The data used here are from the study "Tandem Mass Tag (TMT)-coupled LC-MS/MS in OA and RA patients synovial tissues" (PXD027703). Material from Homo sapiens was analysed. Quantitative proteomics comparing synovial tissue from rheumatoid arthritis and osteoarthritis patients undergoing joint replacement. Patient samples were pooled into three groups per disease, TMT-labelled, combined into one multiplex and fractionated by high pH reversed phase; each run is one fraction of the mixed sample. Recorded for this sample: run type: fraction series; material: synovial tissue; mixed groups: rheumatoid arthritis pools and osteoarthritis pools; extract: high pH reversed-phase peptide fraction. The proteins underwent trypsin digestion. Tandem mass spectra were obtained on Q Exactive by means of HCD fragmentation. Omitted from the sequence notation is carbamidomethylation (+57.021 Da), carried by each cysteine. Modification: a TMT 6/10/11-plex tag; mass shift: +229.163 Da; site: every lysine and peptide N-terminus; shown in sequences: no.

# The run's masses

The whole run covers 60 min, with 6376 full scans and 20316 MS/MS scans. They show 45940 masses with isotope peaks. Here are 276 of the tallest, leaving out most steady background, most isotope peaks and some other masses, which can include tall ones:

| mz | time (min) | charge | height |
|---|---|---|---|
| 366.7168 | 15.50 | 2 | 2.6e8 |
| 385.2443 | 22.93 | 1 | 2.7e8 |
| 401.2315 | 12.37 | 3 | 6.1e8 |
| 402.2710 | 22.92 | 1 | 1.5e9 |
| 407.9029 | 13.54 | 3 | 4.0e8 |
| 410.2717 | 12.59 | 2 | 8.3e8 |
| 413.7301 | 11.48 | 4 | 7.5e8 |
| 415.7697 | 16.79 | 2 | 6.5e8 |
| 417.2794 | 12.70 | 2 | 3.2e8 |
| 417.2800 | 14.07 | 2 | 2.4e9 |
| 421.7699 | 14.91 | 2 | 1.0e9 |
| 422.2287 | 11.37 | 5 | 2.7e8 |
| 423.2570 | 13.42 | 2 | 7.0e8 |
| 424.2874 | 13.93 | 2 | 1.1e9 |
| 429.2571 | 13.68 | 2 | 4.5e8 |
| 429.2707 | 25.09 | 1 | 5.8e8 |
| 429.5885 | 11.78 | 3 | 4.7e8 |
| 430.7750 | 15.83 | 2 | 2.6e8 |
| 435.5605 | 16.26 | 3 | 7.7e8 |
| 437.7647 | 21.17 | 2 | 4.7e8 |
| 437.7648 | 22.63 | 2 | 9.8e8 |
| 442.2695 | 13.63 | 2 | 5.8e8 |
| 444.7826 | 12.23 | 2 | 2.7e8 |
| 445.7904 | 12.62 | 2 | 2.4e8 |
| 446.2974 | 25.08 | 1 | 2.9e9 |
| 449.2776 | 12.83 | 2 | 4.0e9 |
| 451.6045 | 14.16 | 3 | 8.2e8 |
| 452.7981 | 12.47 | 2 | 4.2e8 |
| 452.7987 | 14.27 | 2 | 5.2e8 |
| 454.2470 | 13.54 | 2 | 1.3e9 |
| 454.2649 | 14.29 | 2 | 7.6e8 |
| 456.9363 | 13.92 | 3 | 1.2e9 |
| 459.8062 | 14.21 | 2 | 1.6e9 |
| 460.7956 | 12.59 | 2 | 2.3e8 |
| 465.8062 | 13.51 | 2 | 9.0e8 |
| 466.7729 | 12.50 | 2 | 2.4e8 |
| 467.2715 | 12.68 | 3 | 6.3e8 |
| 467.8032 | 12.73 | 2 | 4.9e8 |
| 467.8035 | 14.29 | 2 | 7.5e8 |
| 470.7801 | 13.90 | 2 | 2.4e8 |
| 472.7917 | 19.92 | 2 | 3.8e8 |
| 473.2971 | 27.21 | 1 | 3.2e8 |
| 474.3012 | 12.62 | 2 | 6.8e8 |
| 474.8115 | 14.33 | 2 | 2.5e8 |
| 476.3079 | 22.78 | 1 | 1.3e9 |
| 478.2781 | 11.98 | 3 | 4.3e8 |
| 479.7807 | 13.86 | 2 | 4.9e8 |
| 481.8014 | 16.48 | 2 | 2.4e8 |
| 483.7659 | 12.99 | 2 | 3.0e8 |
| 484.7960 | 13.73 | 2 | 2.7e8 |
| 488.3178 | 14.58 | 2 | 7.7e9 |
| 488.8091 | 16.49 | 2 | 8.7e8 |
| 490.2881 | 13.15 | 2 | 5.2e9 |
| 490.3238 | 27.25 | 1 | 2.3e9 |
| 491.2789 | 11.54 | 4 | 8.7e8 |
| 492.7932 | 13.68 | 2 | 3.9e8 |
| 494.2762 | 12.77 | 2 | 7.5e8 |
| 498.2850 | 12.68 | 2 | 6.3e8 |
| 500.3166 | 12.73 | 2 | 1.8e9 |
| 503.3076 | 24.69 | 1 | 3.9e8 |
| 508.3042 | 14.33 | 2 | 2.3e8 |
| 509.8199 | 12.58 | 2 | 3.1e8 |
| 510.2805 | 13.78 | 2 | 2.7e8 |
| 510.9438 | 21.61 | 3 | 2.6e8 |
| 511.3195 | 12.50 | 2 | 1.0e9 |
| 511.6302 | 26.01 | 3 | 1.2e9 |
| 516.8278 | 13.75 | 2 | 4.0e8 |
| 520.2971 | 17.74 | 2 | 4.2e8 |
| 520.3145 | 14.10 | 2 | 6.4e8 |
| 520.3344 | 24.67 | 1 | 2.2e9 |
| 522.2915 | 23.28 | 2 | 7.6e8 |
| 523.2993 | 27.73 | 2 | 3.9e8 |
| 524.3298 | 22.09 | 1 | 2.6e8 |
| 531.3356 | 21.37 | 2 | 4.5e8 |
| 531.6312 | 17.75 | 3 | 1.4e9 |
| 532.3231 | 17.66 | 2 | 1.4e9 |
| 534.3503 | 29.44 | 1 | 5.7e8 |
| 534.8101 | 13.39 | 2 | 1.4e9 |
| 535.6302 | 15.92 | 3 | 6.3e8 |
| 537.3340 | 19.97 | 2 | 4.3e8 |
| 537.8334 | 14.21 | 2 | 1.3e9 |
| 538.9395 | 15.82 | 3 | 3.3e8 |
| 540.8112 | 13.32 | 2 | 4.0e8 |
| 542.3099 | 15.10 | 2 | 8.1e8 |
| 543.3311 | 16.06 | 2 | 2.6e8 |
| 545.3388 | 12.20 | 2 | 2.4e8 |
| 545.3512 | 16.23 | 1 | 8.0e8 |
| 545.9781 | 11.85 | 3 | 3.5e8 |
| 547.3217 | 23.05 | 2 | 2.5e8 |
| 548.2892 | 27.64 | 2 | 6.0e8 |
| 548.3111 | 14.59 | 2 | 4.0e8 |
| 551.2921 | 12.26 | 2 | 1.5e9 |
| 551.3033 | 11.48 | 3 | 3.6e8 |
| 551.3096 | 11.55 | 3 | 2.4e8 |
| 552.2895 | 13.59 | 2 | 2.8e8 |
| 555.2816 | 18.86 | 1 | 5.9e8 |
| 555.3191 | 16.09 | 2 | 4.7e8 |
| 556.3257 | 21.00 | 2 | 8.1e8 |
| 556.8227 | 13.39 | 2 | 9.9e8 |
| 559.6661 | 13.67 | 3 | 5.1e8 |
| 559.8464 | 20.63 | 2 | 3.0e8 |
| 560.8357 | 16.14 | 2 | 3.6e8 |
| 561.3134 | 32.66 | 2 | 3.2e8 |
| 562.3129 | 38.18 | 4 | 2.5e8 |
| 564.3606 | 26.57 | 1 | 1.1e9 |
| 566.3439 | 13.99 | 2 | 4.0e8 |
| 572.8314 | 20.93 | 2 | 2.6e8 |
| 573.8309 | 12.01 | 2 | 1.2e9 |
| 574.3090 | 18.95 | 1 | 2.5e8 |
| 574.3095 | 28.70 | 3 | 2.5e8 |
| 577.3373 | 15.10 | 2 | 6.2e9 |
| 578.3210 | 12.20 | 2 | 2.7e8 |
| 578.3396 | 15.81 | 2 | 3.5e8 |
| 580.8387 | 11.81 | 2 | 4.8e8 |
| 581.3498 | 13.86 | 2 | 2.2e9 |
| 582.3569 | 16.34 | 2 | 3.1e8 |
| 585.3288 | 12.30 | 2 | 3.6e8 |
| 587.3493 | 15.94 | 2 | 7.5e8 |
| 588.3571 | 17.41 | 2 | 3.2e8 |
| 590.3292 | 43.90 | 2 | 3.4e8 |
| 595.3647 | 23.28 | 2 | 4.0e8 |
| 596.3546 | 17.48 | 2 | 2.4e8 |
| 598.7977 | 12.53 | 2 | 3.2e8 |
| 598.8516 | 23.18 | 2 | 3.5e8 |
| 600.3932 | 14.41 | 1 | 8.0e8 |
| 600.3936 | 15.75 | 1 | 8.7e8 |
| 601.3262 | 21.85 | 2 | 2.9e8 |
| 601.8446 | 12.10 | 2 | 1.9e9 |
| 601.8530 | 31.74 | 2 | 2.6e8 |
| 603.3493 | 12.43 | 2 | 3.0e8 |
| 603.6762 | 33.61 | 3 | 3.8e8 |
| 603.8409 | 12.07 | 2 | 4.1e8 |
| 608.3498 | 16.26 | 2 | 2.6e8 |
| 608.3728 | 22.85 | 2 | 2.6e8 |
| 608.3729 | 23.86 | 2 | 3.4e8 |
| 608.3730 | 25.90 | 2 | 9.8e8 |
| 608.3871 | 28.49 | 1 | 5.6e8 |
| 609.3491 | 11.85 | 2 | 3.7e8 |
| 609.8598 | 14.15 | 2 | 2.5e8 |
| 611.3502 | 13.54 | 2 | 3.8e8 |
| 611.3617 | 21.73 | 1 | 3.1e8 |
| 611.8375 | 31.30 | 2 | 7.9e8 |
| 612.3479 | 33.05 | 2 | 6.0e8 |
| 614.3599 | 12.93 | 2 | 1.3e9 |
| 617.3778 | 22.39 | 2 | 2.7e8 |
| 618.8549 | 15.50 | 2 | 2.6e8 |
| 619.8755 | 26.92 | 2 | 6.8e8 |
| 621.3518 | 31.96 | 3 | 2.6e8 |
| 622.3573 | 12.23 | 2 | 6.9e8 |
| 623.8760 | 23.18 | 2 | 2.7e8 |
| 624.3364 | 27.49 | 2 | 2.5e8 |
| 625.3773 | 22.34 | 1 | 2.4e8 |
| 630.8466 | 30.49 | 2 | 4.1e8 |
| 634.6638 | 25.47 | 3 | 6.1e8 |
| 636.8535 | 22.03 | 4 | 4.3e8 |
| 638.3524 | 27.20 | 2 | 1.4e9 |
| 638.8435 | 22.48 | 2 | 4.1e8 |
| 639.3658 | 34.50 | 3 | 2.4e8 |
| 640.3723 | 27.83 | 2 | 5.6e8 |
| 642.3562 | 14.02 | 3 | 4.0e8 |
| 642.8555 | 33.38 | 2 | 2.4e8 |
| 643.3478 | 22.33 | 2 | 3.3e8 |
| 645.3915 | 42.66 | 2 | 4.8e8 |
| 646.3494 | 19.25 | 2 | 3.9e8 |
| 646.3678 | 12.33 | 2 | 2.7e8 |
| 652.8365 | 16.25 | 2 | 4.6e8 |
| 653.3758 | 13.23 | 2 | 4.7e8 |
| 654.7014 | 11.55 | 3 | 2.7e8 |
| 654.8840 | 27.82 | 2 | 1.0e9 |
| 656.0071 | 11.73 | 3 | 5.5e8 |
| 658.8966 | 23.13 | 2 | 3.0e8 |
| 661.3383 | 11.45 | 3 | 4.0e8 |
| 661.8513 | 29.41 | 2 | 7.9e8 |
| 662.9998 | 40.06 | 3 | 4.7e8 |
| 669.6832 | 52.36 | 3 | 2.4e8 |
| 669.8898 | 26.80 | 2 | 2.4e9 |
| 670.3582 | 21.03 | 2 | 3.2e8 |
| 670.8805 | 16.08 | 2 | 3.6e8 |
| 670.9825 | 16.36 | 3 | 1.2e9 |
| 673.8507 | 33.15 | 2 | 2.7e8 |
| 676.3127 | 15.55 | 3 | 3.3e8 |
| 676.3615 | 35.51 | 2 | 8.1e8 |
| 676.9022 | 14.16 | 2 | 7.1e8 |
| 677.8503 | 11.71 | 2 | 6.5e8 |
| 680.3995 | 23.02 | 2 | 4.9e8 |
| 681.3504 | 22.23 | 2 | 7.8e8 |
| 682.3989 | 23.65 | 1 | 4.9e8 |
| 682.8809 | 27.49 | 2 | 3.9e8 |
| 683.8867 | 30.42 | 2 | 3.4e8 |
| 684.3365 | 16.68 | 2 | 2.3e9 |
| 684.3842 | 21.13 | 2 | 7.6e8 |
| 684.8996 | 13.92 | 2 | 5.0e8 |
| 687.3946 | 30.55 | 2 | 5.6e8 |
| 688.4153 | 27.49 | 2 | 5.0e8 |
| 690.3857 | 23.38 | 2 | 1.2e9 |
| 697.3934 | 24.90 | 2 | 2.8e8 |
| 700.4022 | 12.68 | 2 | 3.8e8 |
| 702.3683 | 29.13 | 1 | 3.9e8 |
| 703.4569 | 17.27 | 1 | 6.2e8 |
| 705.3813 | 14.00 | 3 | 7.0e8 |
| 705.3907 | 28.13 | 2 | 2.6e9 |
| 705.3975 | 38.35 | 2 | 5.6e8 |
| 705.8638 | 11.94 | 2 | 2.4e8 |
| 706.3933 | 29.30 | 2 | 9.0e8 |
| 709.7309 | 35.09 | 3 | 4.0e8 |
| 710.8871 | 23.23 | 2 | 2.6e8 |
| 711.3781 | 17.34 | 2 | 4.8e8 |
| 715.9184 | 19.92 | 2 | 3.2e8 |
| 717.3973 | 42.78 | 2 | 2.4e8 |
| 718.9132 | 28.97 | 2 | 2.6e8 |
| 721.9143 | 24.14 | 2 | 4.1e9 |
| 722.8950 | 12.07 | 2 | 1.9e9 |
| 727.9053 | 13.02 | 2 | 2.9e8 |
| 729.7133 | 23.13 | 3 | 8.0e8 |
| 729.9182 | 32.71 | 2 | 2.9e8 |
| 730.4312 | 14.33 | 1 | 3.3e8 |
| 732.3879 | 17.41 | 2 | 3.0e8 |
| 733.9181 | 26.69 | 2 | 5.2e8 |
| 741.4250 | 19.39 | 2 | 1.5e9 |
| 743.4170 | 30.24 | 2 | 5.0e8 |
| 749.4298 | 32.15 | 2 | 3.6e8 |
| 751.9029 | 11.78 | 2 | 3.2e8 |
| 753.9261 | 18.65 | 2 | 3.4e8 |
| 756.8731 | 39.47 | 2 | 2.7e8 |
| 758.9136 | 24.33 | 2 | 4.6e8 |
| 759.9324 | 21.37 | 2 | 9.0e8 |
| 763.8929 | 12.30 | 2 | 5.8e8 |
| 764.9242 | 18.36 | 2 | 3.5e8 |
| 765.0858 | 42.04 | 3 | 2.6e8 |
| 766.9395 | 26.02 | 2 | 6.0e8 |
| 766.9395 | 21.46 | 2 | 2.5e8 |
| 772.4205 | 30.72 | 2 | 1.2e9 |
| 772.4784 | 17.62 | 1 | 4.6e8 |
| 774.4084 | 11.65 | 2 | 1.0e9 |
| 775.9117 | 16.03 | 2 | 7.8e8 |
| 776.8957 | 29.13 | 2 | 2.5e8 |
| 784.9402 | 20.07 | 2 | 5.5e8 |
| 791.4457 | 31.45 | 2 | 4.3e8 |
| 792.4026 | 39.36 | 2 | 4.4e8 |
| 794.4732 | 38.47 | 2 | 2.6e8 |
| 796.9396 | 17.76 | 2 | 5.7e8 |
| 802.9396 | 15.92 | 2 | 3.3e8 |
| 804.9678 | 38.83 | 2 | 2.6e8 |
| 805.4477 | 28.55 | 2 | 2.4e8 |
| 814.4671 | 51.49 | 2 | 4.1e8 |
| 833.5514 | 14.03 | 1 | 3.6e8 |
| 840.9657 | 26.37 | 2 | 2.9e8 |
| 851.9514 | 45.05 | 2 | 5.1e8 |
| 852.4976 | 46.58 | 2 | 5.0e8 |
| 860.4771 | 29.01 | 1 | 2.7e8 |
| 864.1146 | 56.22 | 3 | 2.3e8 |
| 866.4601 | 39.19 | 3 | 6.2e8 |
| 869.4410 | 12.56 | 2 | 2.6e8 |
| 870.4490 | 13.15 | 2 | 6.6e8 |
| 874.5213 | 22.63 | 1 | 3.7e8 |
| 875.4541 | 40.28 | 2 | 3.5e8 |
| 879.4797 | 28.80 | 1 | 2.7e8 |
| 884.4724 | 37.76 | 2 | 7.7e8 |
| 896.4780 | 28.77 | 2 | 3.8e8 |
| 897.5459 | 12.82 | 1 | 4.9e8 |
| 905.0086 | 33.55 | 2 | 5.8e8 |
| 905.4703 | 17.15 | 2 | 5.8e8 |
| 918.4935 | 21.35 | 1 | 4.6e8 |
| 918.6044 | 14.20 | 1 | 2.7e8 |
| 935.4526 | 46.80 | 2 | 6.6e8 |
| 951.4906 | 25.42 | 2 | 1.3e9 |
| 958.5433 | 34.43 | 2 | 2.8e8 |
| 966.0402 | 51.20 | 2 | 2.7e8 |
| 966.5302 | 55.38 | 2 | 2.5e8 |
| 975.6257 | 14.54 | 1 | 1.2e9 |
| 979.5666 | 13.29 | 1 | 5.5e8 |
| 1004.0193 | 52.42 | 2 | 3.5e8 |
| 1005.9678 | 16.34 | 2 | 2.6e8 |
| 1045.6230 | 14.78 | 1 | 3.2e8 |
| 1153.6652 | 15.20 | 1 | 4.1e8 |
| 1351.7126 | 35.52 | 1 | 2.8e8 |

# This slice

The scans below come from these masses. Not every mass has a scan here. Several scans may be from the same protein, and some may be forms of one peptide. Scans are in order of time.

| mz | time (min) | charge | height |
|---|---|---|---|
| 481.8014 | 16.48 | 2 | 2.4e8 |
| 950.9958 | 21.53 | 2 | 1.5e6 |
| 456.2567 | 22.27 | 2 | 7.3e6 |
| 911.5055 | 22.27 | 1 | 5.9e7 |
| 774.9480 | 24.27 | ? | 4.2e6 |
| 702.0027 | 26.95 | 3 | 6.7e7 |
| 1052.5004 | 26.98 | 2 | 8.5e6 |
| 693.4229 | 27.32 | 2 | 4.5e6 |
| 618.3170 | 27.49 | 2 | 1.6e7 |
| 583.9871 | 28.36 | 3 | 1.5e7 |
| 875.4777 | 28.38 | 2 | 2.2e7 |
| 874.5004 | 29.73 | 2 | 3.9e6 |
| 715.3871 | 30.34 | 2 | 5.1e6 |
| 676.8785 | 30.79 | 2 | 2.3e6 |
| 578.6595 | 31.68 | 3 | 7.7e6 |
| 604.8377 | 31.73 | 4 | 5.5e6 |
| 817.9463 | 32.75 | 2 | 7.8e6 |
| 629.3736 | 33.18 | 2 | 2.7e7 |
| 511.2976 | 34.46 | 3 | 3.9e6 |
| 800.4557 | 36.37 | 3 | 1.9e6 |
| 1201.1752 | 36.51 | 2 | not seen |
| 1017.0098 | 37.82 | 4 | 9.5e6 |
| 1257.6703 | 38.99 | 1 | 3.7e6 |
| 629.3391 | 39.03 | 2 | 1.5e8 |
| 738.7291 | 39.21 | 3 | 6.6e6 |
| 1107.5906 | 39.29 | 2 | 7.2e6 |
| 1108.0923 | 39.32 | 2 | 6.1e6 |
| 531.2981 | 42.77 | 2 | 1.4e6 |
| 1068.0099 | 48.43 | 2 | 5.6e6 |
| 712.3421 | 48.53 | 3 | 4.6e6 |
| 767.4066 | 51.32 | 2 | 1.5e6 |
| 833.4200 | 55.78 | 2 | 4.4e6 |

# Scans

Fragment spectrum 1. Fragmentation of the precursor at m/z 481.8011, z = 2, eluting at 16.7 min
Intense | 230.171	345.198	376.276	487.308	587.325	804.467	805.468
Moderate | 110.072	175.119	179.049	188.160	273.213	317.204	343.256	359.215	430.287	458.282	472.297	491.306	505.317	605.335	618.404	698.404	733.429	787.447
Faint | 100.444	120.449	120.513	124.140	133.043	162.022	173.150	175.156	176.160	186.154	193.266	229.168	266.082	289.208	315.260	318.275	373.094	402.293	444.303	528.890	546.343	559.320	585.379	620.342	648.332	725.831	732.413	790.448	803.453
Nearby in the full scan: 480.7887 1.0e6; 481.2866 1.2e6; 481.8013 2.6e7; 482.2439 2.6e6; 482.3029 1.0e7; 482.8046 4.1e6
Leading candidate: no peptide assigned

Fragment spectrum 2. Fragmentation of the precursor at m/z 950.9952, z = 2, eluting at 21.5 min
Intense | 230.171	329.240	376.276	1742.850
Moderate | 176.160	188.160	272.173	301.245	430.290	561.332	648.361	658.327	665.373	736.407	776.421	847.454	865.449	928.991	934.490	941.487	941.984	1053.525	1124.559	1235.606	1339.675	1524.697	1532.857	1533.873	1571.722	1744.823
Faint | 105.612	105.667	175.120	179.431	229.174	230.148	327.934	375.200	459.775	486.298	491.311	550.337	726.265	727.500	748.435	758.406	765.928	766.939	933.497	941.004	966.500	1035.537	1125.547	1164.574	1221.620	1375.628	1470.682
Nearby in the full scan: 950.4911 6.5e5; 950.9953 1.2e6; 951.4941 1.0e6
Leading candidate: VTMSQASTEASSDK at M+1
Est. probability: 99%
Alternatives: n/a
From: Protein-arginine deiminase type-2 (PADI2, Q9Y2J8)
Labelled peaks:
- 230.17: intact tag
- 301.25: a(1)+
- 329.24: b(1)+
- 376.28: y(1)+
- 430.29: b(2)+
- 491.31: y(2)+
- 561.33: b(3)+
- 648.36: b(4)+
- 665.37: y(4)+
- 736.41: y(5)+
- 758.41: b(5)-H2O+
- 776.42: b(5)+
- 847.45: b(6)+
- 865.45: y(6)+
- 934.49: b(7)+
- 941.49: prec-H2O++
- 941.98: prec-NH3++
- 966.50: y(7)+
- 1035.54: b(8)+
- 1053.53: y(8)+
- 1124.56: y(9)+
- 1164.57: b(9)+
- 1235.61: b(10)+
- 1339.68: y(11)+
- 1470.68: y(12)+
- 1524.70: b(13)+
- 1571.72: y(13)+

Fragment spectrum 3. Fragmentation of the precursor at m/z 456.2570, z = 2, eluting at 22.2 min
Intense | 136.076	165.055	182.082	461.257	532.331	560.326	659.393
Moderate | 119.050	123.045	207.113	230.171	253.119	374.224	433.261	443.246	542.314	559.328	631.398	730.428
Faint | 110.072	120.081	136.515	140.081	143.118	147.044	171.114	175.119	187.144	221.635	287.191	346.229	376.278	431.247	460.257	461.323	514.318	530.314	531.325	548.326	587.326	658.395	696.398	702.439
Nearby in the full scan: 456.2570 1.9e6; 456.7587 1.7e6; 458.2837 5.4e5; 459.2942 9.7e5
Leading candidate: GSSVVAY
Est. probability: 99%
Alternatives: n/a
From: Isoform 1 of Four and a half LIM domains protein 1 (FHL1, Q13642-1) (or a close relative)
Labelled peaks:
- 136.08: imm(Y)
- 143.12: internal VA-CO
- 171.11: internal VA
- 182.08: y(1)+
- 230.17: intact tag
- 253.12: y(2)+
- 287.19: b(1)+
- 346.23: a(2)+
- 374.22: b(2)+
- 433.26: a(3)+
- 443.25: b(3)-H2O+
- 461.26: b(3)+
- 532.33: a(4)+
- 542.31: b(4)-H2O+
- 560.33: b(4)+
- 631.40: a(5)+
- 659.39: b(5)+
- 702.44: a(6)+
- 730.43: b(6)+

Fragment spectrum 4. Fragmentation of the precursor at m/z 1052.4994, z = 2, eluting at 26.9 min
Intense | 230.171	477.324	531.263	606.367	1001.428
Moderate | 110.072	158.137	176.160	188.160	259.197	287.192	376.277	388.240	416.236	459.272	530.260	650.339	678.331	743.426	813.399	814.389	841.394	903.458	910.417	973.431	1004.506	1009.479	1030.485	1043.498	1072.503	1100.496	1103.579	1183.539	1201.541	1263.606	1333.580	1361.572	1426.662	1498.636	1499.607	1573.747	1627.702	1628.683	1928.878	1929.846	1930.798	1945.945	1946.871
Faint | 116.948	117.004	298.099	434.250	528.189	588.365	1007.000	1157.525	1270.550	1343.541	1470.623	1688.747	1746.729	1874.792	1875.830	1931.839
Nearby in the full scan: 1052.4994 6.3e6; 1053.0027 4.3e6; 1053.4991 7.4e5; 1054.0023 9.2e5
Leading candidate: GEDFYCVTCHETK
Est. probability: 99%
Alternatives: n/a
From: Isoform 1 of Four and a half LIM domains protein 1 (FHL1, Q13642-1) (or a close relative)
Labelled peaks:
- 110.07: imm(H)
- 230.17: intact tag
- 259.20: a(1)+
- 287.19: b(1)+
- 298.10: internal CH
- 376.28: y(1)+
- 388.24: a(2)+
- 416.24: b(2)+
- 477.32: y(2)+
- 528.19: internal TCHE
- 531.26: b(3)+
- 606.37: y(3)+
- 650.34: a(4)+
- 678.33: b(4)+
- 743.43: y(4)+
- 813.40: a(5)+
- 841.39: b(5)+
- 903.46: y(5)+
- 973.43: a(6)+
- 1001.43: b(6)+
- 1004.51: y(6)+
- 1043.50: prec-H2O++
- 1072.50: a(7)+
- 1100.50: b(7)+
- 1103.58: y(7)+
- 1183.54: b(8)-H2O+
- 1201.54: b(8)+
- 1263.61: y(8)+
- 1333.58: a(9)+
- 1361.57: b(9)+
- 1426.66: y(9)+
- 1498.64: b(10)+
- 1573.75: y(10)+

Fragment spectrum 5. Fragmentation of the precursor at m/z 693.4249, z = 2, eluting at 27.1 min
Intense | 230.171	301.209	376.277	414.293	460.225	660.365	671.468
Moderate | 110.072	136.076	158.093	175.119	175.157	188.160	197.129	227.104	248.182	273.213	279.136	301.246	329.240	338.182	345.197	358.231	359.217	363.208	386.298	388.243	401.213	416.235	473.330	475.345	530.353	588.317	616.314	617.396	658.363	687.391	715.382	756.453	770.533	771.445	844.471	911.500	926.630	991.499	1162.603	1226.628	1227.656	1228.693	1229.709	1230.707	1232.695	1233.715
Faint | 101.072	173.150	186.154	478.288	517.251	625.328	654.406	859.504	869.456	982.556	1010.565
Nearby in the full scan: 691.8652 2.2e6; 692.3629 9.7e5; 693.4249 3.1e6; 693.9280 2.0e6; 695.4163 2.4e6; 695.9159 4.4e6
Leading candidate: DN(deam)GVVPVVK
Est. probability: 99%
Alternatives: n/a
From: Leucine--tRNA ligase, cytoplasmic (LARS1, Q9P2J5)
Labelled peaks:
- 230.17: intact tag
- 345.20: b(1)+
- 376.28: y(1)+
- 460.23: b(2)+
- 475.35: y(2)+
- 517.25: b(3)+
- 588.32: a(4)+
- 616.31: b(4)+
- 671.47: y(4)+
- 687.39: a(5)+
- 715.38: b(5)+
- 770.53: y(5)+
- 911.50: b(7)+
- 926.63: y(7)+
- 1010.57: b(8)+

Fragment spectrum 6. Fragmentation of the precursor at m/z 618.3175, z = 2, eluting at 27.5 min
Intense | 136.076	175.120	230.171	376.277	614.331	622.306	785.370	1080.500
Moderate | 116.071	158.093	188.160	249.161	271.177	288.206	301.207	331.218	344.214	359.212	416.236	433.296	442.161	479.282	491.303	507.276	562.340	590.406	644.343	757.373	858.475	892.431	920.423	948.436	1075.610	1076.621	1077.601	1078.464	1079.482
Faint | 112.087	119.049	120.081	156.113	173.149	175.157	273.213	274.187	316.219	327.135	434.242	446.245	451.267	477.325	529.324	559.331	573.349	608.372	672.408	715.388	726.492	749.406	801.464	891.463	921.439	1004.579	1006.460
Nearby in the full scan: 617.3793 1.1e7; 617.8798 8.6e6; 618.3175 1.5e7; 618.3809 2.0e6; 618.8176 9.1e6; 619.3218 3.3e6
Leading candidate: NYDYYIR
Est. probability: 99%
Alternatives: n/a
From: Dermatopontin (DPT, Q07507)
Labelled peaks:
- 112.09: imm(R-NH3)
- 136.08: imm(Y)
- 158.09: y(1)-NH3+
- 175.12: y(1)+
- 230.17: intact tag
- 271.18: y(2)-NH3+
- 288.21: y(2)+
- 316.22: a(1)+
- 327.14: internal YY
- 344.21: b(1)+
- 434.24: y(3)-NH3+
- 442.16: internal YDY
- 451.27: y(3)+
- 479.28: a(2)+
- 507.28: b(2)+
- 614.33: y(4)+
- 622.31: b(3)+
- 757.37: a(4)+
- 785.37: b(4)+
- 892.43: y(6)+
- 948.44: b(5)+

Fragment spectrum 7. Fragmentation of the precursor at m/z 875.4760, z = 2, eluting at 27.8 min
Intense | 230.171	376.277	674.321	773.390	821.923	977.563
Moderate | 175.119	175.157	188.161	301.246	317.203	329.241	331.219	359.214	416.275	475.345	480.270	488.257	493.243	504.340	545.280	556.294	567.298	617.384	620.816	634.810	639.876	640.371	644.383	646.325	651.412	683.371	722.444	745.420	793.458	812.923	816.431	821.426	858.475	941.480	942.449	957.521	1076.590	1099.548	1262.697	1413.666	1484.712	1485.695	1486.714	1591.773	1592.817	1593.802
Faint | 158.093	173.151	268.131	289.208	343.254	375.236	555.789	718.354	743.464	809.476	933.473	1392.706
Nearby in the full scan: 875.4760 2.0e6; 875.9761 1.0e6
Leading candidate: EEGEVPASAFQK
Est. probability: 99%
Alternatives: n/a
From: Caveolae-associated protein 3 (CAVIN3, Q969G5)
Labelled peaks:
- 230.17: intact tag
- 331.22: a(1)+
- 359.21: b(1)+
- 376.28: y(1)+
- 488.26: b(2)+
- 504.34: y(2)+
- 545.28: b(3)+
- 646.33: a(4)+
- 651.41: y(3)+
- 674.32: b(4)+
- 722.44: y(4)+
- 773.39: b(5)+
- 809.48: y(5)+
- 941.48: b(7)+
- 977.56: y(7)+
- 1099.55: b(9)+
- 1262.70: y(10)+

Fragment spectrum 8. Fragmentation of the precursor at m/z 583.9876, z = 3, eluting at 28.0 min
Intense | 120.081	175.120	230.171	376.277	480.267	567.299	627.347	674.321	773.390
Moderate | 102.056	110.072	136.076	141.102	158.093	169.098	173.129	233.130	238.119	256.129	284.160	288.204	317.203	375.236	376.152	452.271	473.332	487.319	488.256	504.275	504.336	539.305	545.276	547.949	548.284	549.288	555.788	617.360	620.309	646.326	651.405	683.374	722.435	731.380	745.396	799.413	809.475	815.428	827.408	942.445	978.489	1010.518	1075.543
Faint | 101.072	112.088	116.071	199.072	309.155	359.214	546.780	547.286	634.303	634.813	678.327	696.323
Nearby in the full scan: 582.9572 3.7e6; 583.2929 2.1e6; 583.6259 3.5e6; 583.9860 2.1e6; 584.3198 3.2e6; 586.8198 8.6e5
The same neutral mass as scan 7, in a different charge state and at about the same time. Shared peaks include that scan's b(3)+, b(4)+, b(5)+, y(1)+, y(2)+, y(3)+, y(4)+ and y(5)+.
Leading candidate: EEGEVPASAFQK
Est. probability: 99%
Alternatives: n/a
From: Caveolae-associated protein 3 (CAVIN3, Q969G5)
Labelled peaks:
- 101.07: imm(Q)
- 102.06: imm(E)
- 120.08: imm(F)
- 230.17: intact tag
- 238.12: internal PAS-H2O
- 256.13: internal PAS
- 359.21: b(1)+
- 376.28: y(1)+
- 488.26: b(2)+
- 504.34: y(2)+
- 545.28: b(3)+
- 646.33: a(4)+
- 651.41: y(3)+
- 674.32: b(4)+
- 722.44: y(4)+
- 745.40: a(5)+
- 773.39: b(5)+
- 809.48: y(5)+

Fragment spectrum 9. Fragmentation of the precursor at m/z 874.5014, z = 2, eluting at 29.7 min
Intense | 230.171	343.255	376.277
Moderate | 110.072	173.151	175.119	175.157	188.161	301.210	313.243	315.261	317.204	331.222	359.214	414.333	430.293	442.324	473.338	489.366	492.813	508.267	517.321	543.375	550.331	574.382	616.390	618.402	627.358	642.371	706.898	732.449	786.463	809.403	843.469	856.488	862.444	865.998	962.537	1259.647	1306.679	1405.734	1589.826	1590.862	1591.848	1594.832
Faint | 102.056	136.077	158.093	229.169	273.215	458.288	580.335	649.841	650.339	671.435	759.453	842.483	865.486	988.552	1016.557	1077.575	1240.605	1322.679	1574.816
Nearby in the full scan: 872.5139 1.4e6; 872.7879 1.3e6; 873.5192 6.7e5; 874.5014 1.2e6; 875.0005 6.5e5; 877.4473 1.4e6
Leading candidate: LVTQDTENELK
Est. probability: 99%
Alternatives: n/a
From: Signal transducer and activator of transcription 5A (STAT5A, P42229) (or a close relative)
Labelled peaks:
- 102.06: imm(E)
- 230.17: intact tag
- 315.26: a(1)+
- 343.26: b(1)+
- 376.28: y(1)+
- 414.33: a(2)+
- 442.32: b(2)+
- 489.37: y(2)+
- 543.38: b(3)+
- 618.40: y(3)+
- 671.44: b(4)+
- 732.45: y(4)+
- 786.46: b(5)+
- 843.47: y(5)-H2O+
- 865.49: prec-H2O++
- 866.00: prec-NH3++
- 962.54: y(6)+
- 988.55: a(7)+
- 1016.56: b(7)+
- 1077.58: y(7)+
- 1259.65: b(9)+
- 1306.68: y(9)+
- 1405.73: y(10)+

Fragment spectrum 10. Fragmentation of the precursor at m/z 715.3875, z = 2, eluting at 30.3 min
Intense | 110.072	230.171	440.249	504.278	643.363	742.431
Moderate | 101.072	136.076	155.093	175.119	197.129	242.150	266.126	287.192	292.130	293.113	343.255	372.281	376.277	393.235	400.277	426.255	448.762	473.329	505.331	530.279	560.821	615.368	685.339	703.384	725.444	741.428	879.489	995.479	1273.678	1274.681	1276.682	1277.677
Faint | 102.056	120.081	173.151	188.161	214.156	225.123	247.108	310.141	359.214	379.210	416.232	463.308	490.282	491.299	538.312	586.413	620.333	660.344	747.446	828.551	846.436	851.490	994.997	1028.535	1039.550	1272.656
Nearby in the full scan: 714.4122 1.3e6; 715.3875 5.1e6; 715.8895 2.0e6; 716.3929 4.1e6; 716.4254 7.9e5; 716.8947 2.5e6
Leading candidate: GENLVHQIQY
Est. probability: 99%
Alternatives: n/a
From: Scavenger receptor cysteine-rich type 1 protein M130 (CD163, Q86VB7)
Labelled peaks:
- 101.07: imm(Q)
- 102.06: imm(E)
- 110.07: imm(H)
- 136.08: imm(Y)
- 214.16: internal QI-CO
- 230.17: intact tag
- 242.15: internal QI
- 266.13: internal HQ
- 287.19: b(1)+
- 292.13: y(2)-H2O+
- 293.11: y(2)-NH3+
- 310.14: y(2)+
- 379.21: internal HQI
- 416.23: b(2)+
- 440.25: b(6)++
- 504.28: b(7)++
- 530.28: b(3)+
- 560.82: b(8)++
- 615.37: a(4)+
- 643.36: b(4)+
- 742.43: b(5)+
- 851.49: a(6)+
- 879.49: b(6)+

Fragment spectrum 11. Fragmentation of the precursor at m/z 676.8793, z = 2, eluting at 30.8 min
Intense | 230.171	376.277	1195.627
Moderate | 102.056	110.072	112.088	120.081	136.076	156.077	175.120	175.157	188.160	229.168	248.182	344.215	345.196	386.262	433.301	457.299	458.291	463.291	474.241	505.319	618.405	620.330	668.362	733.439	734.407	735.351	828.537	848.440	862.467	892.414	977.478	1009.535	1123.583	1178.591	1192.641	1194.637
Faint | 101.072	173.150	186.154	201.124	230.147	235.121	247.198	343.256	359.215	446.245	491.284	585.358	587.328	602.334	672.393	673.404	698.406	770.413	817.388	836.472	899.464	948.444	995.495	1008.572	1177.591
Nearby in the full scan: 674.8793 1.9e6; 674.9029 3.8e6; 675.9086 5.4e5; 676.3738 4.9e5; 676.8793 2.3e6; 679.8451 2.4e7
Leading candidate: NFEDLEK
Est. probability: 99%
Alternatives: n/a
From: Nexilin (NEXN, Q0ZGT2)
Labelled peaks:
- 102.06: imm(E)
- 120.08: imm(F)
- 230.17: intact tag
- 344.22: b(1)+
- 376.28: y(1)+
- 463.29: a(2)+
- 491.28: b(2)+
- 505.32: y(2)+
- 618.41: y(3)+
- 620.33: b(3)+
- 668.36: prec-NH3++
- 733.44: y(4)+
- 735.35: b(4)+
- 848.44: b(5)+
- 862.47: y(5)+
- 977.48: b(6)+
- 1009.54: y(6)+

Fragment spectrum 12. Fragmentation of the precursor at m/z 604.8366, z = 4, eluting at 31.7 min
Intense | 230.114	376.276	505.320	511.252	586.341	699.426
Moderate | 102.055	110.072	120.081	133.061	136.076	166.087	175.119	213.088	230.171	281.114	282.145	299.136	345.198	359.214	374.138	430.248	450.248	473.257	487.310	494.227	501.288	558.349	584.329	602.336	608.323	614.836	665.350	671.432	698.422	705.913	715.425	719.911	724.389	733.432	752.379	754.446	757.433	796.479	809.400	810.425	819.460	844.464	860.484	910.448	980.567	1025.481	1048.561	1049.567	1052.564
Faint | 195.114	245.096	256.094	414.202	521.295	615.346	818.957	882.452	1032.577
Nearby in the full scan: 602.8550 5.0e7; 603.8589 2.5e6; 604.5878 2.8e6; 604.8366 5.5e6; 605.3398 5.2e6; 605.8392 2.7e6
Leading candidate: EAATLEVERPLPM(ox)EVEK at M+1
Est. probability: 85%
Alternatives: EAATLEVERPLP(ox)MEVEK at M+1 (15%)
The doubt is over which residue is modified.
From: Hepatoma-derived growth factor (HDGF, P51858)
Labelled peaks (top candidate):
- 102.06: imm(E)
- 230.17: intact tag
- 359.21: b(1)+
- 374.14: internal PM(ox)E
- 376.28: y(1)+
- 430.25: b(2)+
- 487.31: y(2)-H2O+
- 501.29: b(3)+
- 505.32: y(2)+
- 584.33: b(4)-H2O+
- 602.34: b(4)+
- 614.84: b(9)++
- 715.43: b(5)+
- 719.91: b(11)++
- 733.43: y(4)+
- 844.46: b(6)+

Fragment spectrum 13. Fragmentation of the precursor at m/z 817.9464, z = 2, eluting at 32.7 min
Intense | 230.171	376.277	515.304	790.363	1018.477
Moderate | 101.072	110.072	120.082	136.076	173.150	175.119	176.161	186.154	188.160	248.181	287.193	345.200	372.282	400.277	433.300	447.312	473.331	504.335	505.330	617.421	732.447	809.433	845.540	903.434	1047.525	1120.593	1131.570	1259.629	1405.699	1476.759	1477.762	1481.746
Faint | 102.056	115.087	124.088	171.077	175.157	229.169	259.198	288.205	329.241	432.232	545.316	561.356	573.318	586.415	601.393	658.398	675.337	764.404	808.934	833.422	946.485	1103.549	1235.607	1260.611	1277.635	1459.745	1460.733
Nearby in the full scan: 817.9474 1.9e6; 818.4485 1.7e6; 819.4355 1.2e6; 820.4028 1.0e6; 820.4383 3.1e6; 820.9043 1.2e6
Leading candidate: GLDCDIDIQK
Est. probability: 99%
Alternatives: n/a
From: Tyrosine-protein phosphatase non-receptor type 6 (PTPN6, P29350)
Labelled peaks:
- 101.07: imm(Q)
- 230.17: intact tag
- 259.20: a(1)+
- 287.19: b(1)+
- 372.28: a(2)+
- 376.28: y(1)+
- 400.28: b(2)+
- 504.34: y(2)+
- 515.30: b(3)+
- 617.42: y(3)+
- 675.34: b(4)+
- 732.45: y(4)+
- 790.36: b(5)+
- 808.93: prec-H2O++
- 809.43: prec-NH3++
- 845.54: y(5)+
- 1018.48: b(7)+
- 1120.59: y(7)+
- 1131.57: b(8)+
- 1235.61: y(8)+
- 1259.63: b(9)+

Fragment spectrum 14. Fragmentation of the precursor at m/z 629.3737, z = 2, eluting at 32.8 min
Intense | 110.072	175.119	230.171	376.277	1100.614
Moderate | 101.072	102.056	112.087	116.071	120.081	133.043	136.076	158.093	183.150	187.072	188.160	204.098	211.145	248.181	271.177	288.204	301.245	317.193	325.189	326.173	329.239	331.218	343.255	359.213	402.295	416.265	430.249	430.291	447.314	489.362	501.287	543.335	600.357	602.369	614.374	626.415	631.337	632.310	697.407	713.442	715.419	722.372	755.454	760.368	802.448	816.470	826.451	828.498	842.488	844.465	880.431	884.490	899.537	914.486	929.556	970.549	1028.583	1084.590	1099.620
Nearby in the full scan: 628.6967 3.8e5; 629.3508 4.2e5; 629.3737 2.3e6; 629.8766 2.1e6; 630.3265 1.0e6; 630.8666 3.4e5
Leading candidate: EALGLEQLR
Est. probability: 99%
Alternatives: n/a
From: Synemin (SYNM, O15061)
Labelled peaks:
- 101.07: imm(Q)
- 102.06: imm(E)
- 112.09: imm(R-NH3)
- 158.09: y(1)-NH3+
- 175.12: y(1)+
- 230.17: intact tag
- 271.18: y(2)-NH3+
- 288.20: y(2)+
- 331.22: a(1)+
- 359.21: b(1)+
- 416.27: y(3)+
- 430.25: b(2)+
- 543.34: b(3)+
- 600.36: b(4)+
- 697.41: y(6)-H2O+
- 713.44: b(5)+
- 715.42: y(6)+
- 828.50: y(7)+
- 842.49: b(6)+
- 899.54: y(8)+
- 970.55: b(7)+

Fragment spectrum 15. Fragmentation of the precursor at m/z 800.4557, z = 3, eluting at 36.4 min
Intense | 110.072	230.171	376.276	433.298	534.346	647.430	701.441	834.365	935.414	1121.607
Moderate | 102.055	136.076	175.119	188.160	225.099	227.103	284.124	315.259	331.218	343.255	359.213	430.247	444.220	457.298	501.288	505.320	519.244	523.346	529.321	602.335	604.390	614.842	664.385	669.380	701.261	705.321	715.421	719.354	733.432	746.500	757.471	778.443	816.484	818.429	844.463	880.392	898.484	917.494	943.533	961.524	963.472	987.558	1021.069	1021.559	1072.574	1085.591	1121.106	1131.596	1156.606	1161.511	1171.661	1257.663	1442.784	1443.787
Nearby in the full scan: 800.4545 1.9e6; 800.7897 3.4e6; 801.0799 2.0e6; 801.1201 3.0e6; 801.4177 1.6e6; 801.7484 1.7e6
Leading candidate: EAATLEVERPLPMEVEK
Est. probability: 90%
Alternatives: n/a
From: Hepatoma-derived growth factor (HDGF, P51858)
Labelled peaks:
- 102.06: imm(E)
- 230.17: intact tag
- 331.22: a(1)+
- 359.21: b(1)+
- 376.28: y(1)+
- 430.25: b(2)+
- 501.29: b(3)+
- 505.32: y(2)+
- 602.34: b(4)+
- 604.39: y(3)+
- 614.84: b(9)++
- 664.39: y(9)++
- 715.42: b(5)+
- 733.43: y(4)+
- 778.44: y(11)++
- 844.46: b(6)+
- 898.48: b(14)++
- 943.53: b(7)+
- 961.52: y(6)+
- 1021.07: y(16)++
- 1072.57: b(8)+
- 1171.66: y(8)+

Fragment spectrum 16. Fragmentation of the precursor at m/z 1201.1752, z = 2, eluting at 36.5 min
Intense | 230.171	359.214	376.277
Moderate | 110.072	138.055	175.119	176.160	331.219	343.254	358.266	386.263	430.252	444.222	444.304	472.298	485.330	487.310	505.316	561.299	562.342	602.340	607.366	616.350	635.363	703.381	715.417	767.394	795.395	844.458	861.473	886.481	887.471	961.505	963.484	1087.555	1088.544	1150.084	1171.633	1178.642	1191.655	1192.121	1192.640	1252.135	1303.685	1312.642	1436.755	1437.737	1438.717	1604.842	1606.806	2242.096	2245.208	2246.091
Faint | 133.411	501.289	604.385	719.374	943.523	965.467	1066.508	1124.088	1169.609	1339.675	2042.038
Leading candidate: EAATLEVERPLPMEVEK at M+2
Est. probability: 99%
Alternatives: n/a
From: Hepatoma-derived growth factor (HDGF, P51858)
Labelled peaks:
- 230.17: intact tag
- 331.22: a(1)+
- 358.27: y(1)-H2O+
- 359.21: b(1)+
- 376.28: y(1)+
- 430.25: b(2)+
- 487.31: y(2)-H2O+
- 501.29: b(3)+
- 505.32: y(2)+
- 602.34: b(4)+
- 604.39: y(3)+
- 715.42: b(5)+
- 844.46: b(6)+
- 943.52: b(7)+
- 961.51: y(6)+
- 1191.66: prec-NH3++

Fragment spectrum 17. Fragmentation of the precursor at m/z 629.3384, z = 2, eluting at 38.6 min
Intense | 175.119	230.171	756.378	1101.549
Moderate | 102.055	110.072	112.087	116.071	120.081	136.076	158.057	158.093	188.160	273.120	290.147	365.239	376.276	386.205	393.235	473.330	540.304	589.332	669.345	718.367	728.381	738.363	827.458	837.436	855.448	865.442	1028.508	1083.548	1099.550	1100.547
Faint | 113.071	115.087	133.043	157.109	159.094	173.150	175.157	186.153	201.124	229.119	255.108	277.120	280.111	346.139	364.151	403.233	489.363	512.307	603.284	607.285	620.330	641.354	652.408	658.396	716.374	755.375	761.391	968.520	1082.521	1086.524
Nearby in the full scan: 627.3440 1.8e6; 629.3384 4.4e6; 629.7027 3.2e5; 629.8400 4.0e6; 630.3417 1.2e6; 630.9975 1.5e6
Leading candidate: YFESVLDR
Est. probability: 99%
Alternatives: n/a
From: Dermatopontin (DPT, Q07507)
Labelled peaks:
- 102.06: imm(E)
- 112.09: imm(R-NH3)
- 120.08: imm(F)
- 136.08: imm(Y)
- 157.11: y(1)-H2O+
- 158.09: y(1)-NH3+
- 175.12: y(1)+
- 201.12: internal LD-CO
- 229.12: internal LD
- 230.17: intact tag
- 273.12: y(2)-NH3+
- 277.12: internal FE
- 290.15: y(2)+
- 346.14: internal FES-H2O
- 364.15: internal FES
- 365.24: a(1)+
- 386.21: y(3)-NH3+
- 393.24: b(1)+
- 403.23: y(3)+
- 512.31: a(2)+
- 540.30: b(2)+
- 589.33: y(5)+
- 620.33: prec-H2O++
- 641.35: a(3)+
- 669.35: b(3)+
- 728.38: a(4)+
- 738.36: b(4)-H2O+
- 756.38: b(4)+
- 837.44: b(5)-H2O+
- 855.45: b(5)+
- 865.44: y(7)+

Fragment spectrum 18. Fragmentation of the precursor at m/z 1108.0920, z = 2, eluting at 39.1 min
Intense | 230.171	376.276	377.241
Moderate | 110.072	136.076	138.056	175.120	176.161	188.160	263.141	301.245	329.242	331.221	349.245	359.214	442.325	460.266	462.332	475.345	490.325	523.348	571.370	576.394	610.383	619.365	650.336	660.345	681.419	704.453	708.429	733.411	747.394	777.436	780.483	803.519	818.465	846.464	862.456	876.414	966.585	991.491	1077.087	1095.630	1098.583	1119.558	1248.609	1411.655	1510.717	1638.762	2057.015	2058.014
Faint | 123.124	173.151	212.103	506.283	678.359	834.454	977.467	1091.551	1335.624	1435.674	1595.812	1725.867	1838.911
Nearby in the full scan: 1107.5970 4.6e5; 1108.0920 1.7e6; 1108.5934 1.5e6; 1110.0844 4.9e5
Leading candidate: ETAETDTTEQVVASFK at M+1
Est. probability: 99%
Alternatives: n/a
From: Alpha-actinin-3 (ACTN3, Q08043)
Labelled peaks:
- 230.17: intact tag
- 331.22: a(1)+
- 359.21: b(1)+
- 376.28: y(1)+
- 460.27: b(2)+
- 523.35: y(2)+
- 610.38: y(3)+
- 619.37: y(9)++
- 660.35: b(4)+
- 681.42: y(4)+
- 780.48: y(5)+
- 876.41: b(6)+
- 977.47: b(7)+
- 1098.58: prec-H2O++
- 1335.62: b(10)+
- 1838.91: b(15)+

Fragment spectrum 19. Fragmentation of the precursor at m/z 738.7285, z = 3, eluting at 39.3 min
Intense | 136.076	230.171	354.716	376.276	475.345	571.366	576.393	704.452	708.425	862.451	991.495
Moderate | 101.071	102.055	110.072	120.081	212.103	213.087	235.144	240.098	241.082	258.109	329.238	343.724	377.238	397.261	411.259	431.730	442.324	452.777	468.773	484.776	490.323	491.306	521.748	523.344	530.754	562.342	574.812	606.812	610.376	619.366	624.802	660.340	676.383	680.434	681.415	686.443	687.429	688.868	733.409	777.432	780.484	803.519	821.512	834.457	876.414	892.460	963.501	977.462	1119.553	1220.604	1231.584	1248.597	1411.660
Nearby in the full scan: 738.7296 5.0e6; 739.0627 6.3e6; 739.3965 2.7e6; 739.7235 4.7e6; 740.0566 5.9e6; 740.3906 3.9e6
Leading candidate: ETAETDTTEQVVASFK
Est. probability: 99%
Alternatives: n/a
From: Alpha-actinin-3 (ACTN3, Q08043)
Labelled peaks:
- 101.07: imm(Q)
- 102.06: imm(E)
- 120.08: imm(F)
- 230.17: intact tag
- 376.28: y(1)+
- 523.34: y(2)+
- 610.38: y(3)+
- 660.34: b(4)+
- 681.42: y(4)+
- 780.48: y(5)+
- 876.41: b(6)+
- 977.46: b(7)+
Likely co-fragmented peptide: VIEHIM(ox)EDLDTNADK (3+), giving b(2)+ 442.32, y(2)+ 491.31, y(3)+ 562.34, b(3)+ 571.37, y(4)+ 676.38, b(4)+ 708.43, y(5)+ 777.43, b(5)+ 821.51, y(6)+ 892.46

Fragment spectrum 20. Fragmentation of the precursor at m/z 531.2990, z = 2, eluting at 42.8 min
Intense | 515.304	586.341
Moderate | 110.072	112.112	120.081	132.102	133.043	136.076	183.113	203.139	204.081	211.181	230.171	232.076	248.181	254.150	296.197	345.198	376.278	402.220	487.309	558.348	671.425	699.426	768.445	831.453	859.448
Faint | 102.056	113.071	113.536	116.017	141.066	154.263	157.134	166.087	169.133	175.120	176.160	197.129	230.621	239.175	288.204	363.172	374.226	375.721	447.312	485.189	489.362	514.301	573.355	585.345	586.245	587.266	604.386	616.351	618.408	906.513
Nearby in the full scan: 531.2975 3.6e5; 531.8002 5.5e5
Leading candidate: DGLALCAL
Est. probability: 99%
Alternatives: n/a
From: Alpha-actinin-3 (ACTN3, Q08043) (or a close relative)
Labelled peaks:
- 132.10: y(1)+
- 133.04: imm(C(cam))
- 203.14: y(2)+
- 204.08: internal CA-CO
- 230.17: intact tag
- 232.08: internal CA
- 345.20: b(1)+
- 363.17: y(3)+
- 374.23: a(2)+
- 402.22: b(2)+
- 487.31: a(3)+
- 515.30: b(3)+
- 558.35: a(4)+
- 586.34: b(4)+
- 699.43: b(5)+

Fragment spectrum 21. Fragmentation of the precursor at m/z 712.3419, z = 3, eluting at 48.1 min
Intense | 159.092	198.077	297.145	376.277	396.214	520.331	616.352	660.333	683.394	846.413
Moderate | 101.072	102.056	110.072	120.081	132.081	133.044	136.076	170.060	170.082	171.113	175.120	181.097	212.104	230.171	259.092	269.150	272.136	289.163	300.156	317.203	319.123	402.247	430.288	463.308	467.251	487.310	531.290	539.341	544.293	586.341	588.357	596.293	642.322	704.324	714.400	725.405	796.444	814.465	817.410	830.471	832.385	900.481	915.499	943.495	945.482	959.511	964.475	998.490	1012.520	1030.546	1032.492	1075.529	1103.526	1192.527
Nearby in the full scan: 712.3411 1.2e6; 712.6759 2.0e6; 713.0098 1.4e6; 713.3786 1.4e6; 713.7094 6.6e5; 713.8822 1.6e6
Leading candidate: SLGEPTECWWEEINR
Est. probability: 99%
Alternatives: n/a
From: Dermatopontin (DPT, Q07507)
Labelled peaks:
- 102.06: imm(E)
- 133.04: imm(C(cam))
- 159.09: imm(W)
- 175.12: y(1)+
- 230.17: intact tag
- 272.14: y(2)-NH3+
- 289.16: y(2)+
- 300.16: internal LGE
- 317.20: b(1)+
- 402.25: y(3)+
- 430.29: b(2)+
- 487.31: b(3)+
- 531.29: y(4)+
- 588.36: a(4)+
- 616.35: b(4)+
- 642.32: y(5)-H2O+
- 660.33: y(5)+
- 796.44: b(6)-H2O+
- 846.41: y(6)+
- 915.50: a(7)+
- 943.50: b(7)+
- 1032.49: y(7)+
- 1075.53: a(8)+
- 1103.53: b(8)+
- 1192.53: y(8)+

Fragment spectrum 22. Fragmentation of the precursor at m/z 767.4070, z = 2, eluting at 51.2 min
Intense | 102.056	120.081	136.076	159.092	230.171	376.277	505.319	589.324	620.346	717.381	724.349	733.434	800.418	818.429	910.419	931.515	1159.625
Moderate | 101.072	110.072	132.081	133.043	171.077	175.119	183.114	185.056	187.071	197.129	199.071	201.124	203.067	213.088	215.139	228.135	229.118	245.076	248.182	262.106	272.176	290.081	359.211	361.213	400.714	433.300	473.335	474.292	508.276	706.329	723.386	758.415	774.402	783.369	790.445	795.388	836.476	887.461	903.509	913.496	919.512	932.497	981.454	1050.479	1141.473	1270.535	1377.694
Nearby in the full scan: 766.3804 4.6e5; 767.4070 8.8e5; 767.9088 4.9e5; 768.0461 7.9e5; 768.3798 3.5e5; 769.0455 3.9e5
Leading candidate: MLDQTLLDLNE
Est. probability: 99%
Alternatives: n/a
From: Isoform 2 of Tropomyosin alpha-3 chain (TPM3, P06753-2)
Labelled peaks:
- 101.07: imm(Q)
- 102.06: imm(E)
- 230.17: intact tag
- 245.08: y(2)-NH3+
- 262.11: y(2)+
- 361.21: b(1)+
- 474.29: b(2)+
- 589.32: b(3)+
- 717.38: b(4)+
- 800.42: b(5)-H2O+
- 818.43: b(5)+
- 913.50: b(6)-H2O+
- 931.52: b(6)+
- 1159.63: b(8)+

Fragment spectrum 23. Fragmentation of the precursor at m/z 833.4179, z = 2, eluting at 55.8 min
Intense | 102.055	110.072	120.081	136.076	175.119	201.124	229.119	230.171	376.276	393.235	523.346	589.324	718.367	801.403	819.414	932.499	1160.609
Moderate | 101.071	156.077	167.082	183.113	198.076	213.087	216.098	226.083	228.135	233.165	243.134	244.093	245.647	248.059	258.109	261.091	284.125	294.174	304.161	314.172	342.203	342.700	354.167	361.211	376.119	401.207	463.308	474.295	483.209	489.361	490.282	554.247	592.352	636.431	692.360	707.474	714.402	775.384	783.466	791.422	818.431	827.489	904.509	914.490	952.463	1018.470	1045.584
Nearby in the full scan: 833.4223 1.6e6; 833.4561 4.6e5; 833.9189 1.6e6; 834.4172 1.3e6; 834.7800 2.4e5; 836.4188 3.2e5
Against scan 22, this peptide measures about 132.02 Da heavier. Recurring here: that scan's b(1)+, b(2)+ and b(3)+.
Leading candidate: MLDQ(deam)TLLDLNEM
Est. probability: 99%
Alternatives: n/a
From: Isoform 2 of Tropomyosin alpha-3 chain (TPM3, P06753-2)
Labelled peaks:
- 102.06: imm(E)
- 230.17: intact tag
- 261.09: y(2)-H2O+
- 342.20: internal LLD
- 361.21: b(1)+
- 376.12: y(3)-NH3+
- 474.30: b(2)+
- 589.32: b(3)+
- 718.37: b(4)+
- 791.42: a(5)+
- 801.40: b(5)-H2O+
- 819.41: b(5)+
- 904.51: a(6)+
- 914.49: b(6)-H2O+
- 932.50: b(6)+
- 1045.58: b(7)+
- 1160.61: b(8)+

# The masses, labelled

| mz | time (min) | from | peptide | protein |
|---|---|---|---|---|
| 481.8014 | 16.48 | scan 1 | not assigned | - |
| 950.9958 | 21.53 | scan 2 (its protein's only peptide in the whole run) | VTMSQASTEASSDK at M+1 | PADI2 (rests on one peptide) |
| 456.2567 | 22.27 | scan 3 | GSSVVAY | FHL1 (or a close relative) |
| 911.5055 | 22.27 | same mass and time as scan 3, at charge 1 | GSSVVAY | FHL1 (or a close relative) |
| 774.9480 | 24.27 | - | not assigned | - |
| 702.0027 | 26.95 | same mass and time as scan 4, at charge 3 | GEDFYCVTCHETK | FHL1 (or a close relative) |
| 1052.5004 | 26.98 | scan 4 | GEDFYCVTCHETK | FHL1 (or a close relative) |
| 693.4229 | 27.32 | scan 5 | DN(deam)GVVPVVK | LARS1 |
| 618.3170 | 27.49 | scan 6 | NYDYYIR | DPT |
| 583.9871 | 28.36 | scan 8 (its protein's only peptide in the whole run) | EEGEVPASAFQK | CAVIN3 (rests on one peptide) |
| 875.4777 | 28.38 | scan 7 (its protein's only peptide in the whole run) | EEGEVPASAFQK | CAVIN3 (rests on one peptide) |
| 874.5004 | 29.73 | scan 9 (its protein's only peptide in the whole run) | LVTQDTENELK | STAT5A (or a close relative) (rests on one peptide) |
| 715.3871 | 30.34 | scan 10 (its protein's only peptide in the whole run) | GENLVHQIQY | CD163 (rests on one peptide) |
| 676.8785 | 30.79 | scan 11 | NFEDLEK | NEXN |
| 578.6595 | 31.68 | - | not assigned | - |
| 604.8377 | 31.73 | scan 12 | EAATLEVERPLPM(ox)EVEK at M+1 (site uncertain) | HDGF |
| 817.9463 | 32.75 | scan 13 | GLDCDIDIQK | PTPN6 |
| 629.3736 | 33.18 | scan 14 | EALGLEQLR | SYNM |
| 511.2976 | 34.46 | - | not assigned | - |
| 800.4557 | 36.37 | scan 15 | EAATLEVERPLPMEVEK | HDGF |
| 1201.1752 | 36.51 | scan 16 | EAATLEVERPLPMEVEK at M+2 | HDGF |
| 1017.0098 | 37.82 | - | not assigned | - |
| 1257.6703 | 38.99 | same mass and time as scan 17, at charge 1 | YFESVLDR | DPT |
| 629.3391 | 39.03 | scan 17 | YFESVLDR | DPT |
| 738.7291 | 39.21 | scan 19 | ETAETDTTEQVVASFK | ACTN3 |
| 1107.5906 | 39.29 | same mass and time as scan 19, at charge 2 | ETAETDTTEQVVASFK | ACTN3 |
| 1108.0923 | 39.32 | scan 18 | ETAETDTTEQVVASFK at M+1 | ACTN3 |
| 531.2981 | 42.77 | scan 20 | DGLALCAL | ACTN3 (or a close relative) |
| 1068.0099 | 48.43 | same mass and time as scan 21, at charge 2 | SLGEPTECWWEEINR | DPT |
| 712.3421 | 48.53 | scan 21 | SLGEPTECWWEEINR | DPT |
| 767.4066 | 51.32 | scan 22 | MLDQTLLDLNE | TPM3 |
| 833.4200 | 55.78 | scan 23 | MLDQ(deam)TLLDLNEM | TPM3 |

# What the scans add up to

- Scans 3 and 4: 2 peptides of Isoform 1 of Four and a half LIM domains protein 1 (FHL1, Q13642-1). These scans cover residues 145-157 and 234-240 of its 280 residues. Each could also come from a close relative.
- Scans 6, 17 and 21: 3 peptides of Dermatopontin (DPT, Q07507). These scans cover residues 83-97, 119-126 and 163-169 of its 201 residues.
- Scans 18, 19 and 20: 2 peptides of Alpha-actinin-3 (ACTN3, Q08043). These scans cover residues 189-196 and 828-843 of its 901 residues. 1 of the peptides could also come from a close relative.
- Scans 22 and 23: 2 peptides of Isoform 2 of Tropomyosin alpha-3 chain (TPM3, P06753-2). These scans cover residues 237-248 of its 248 residues.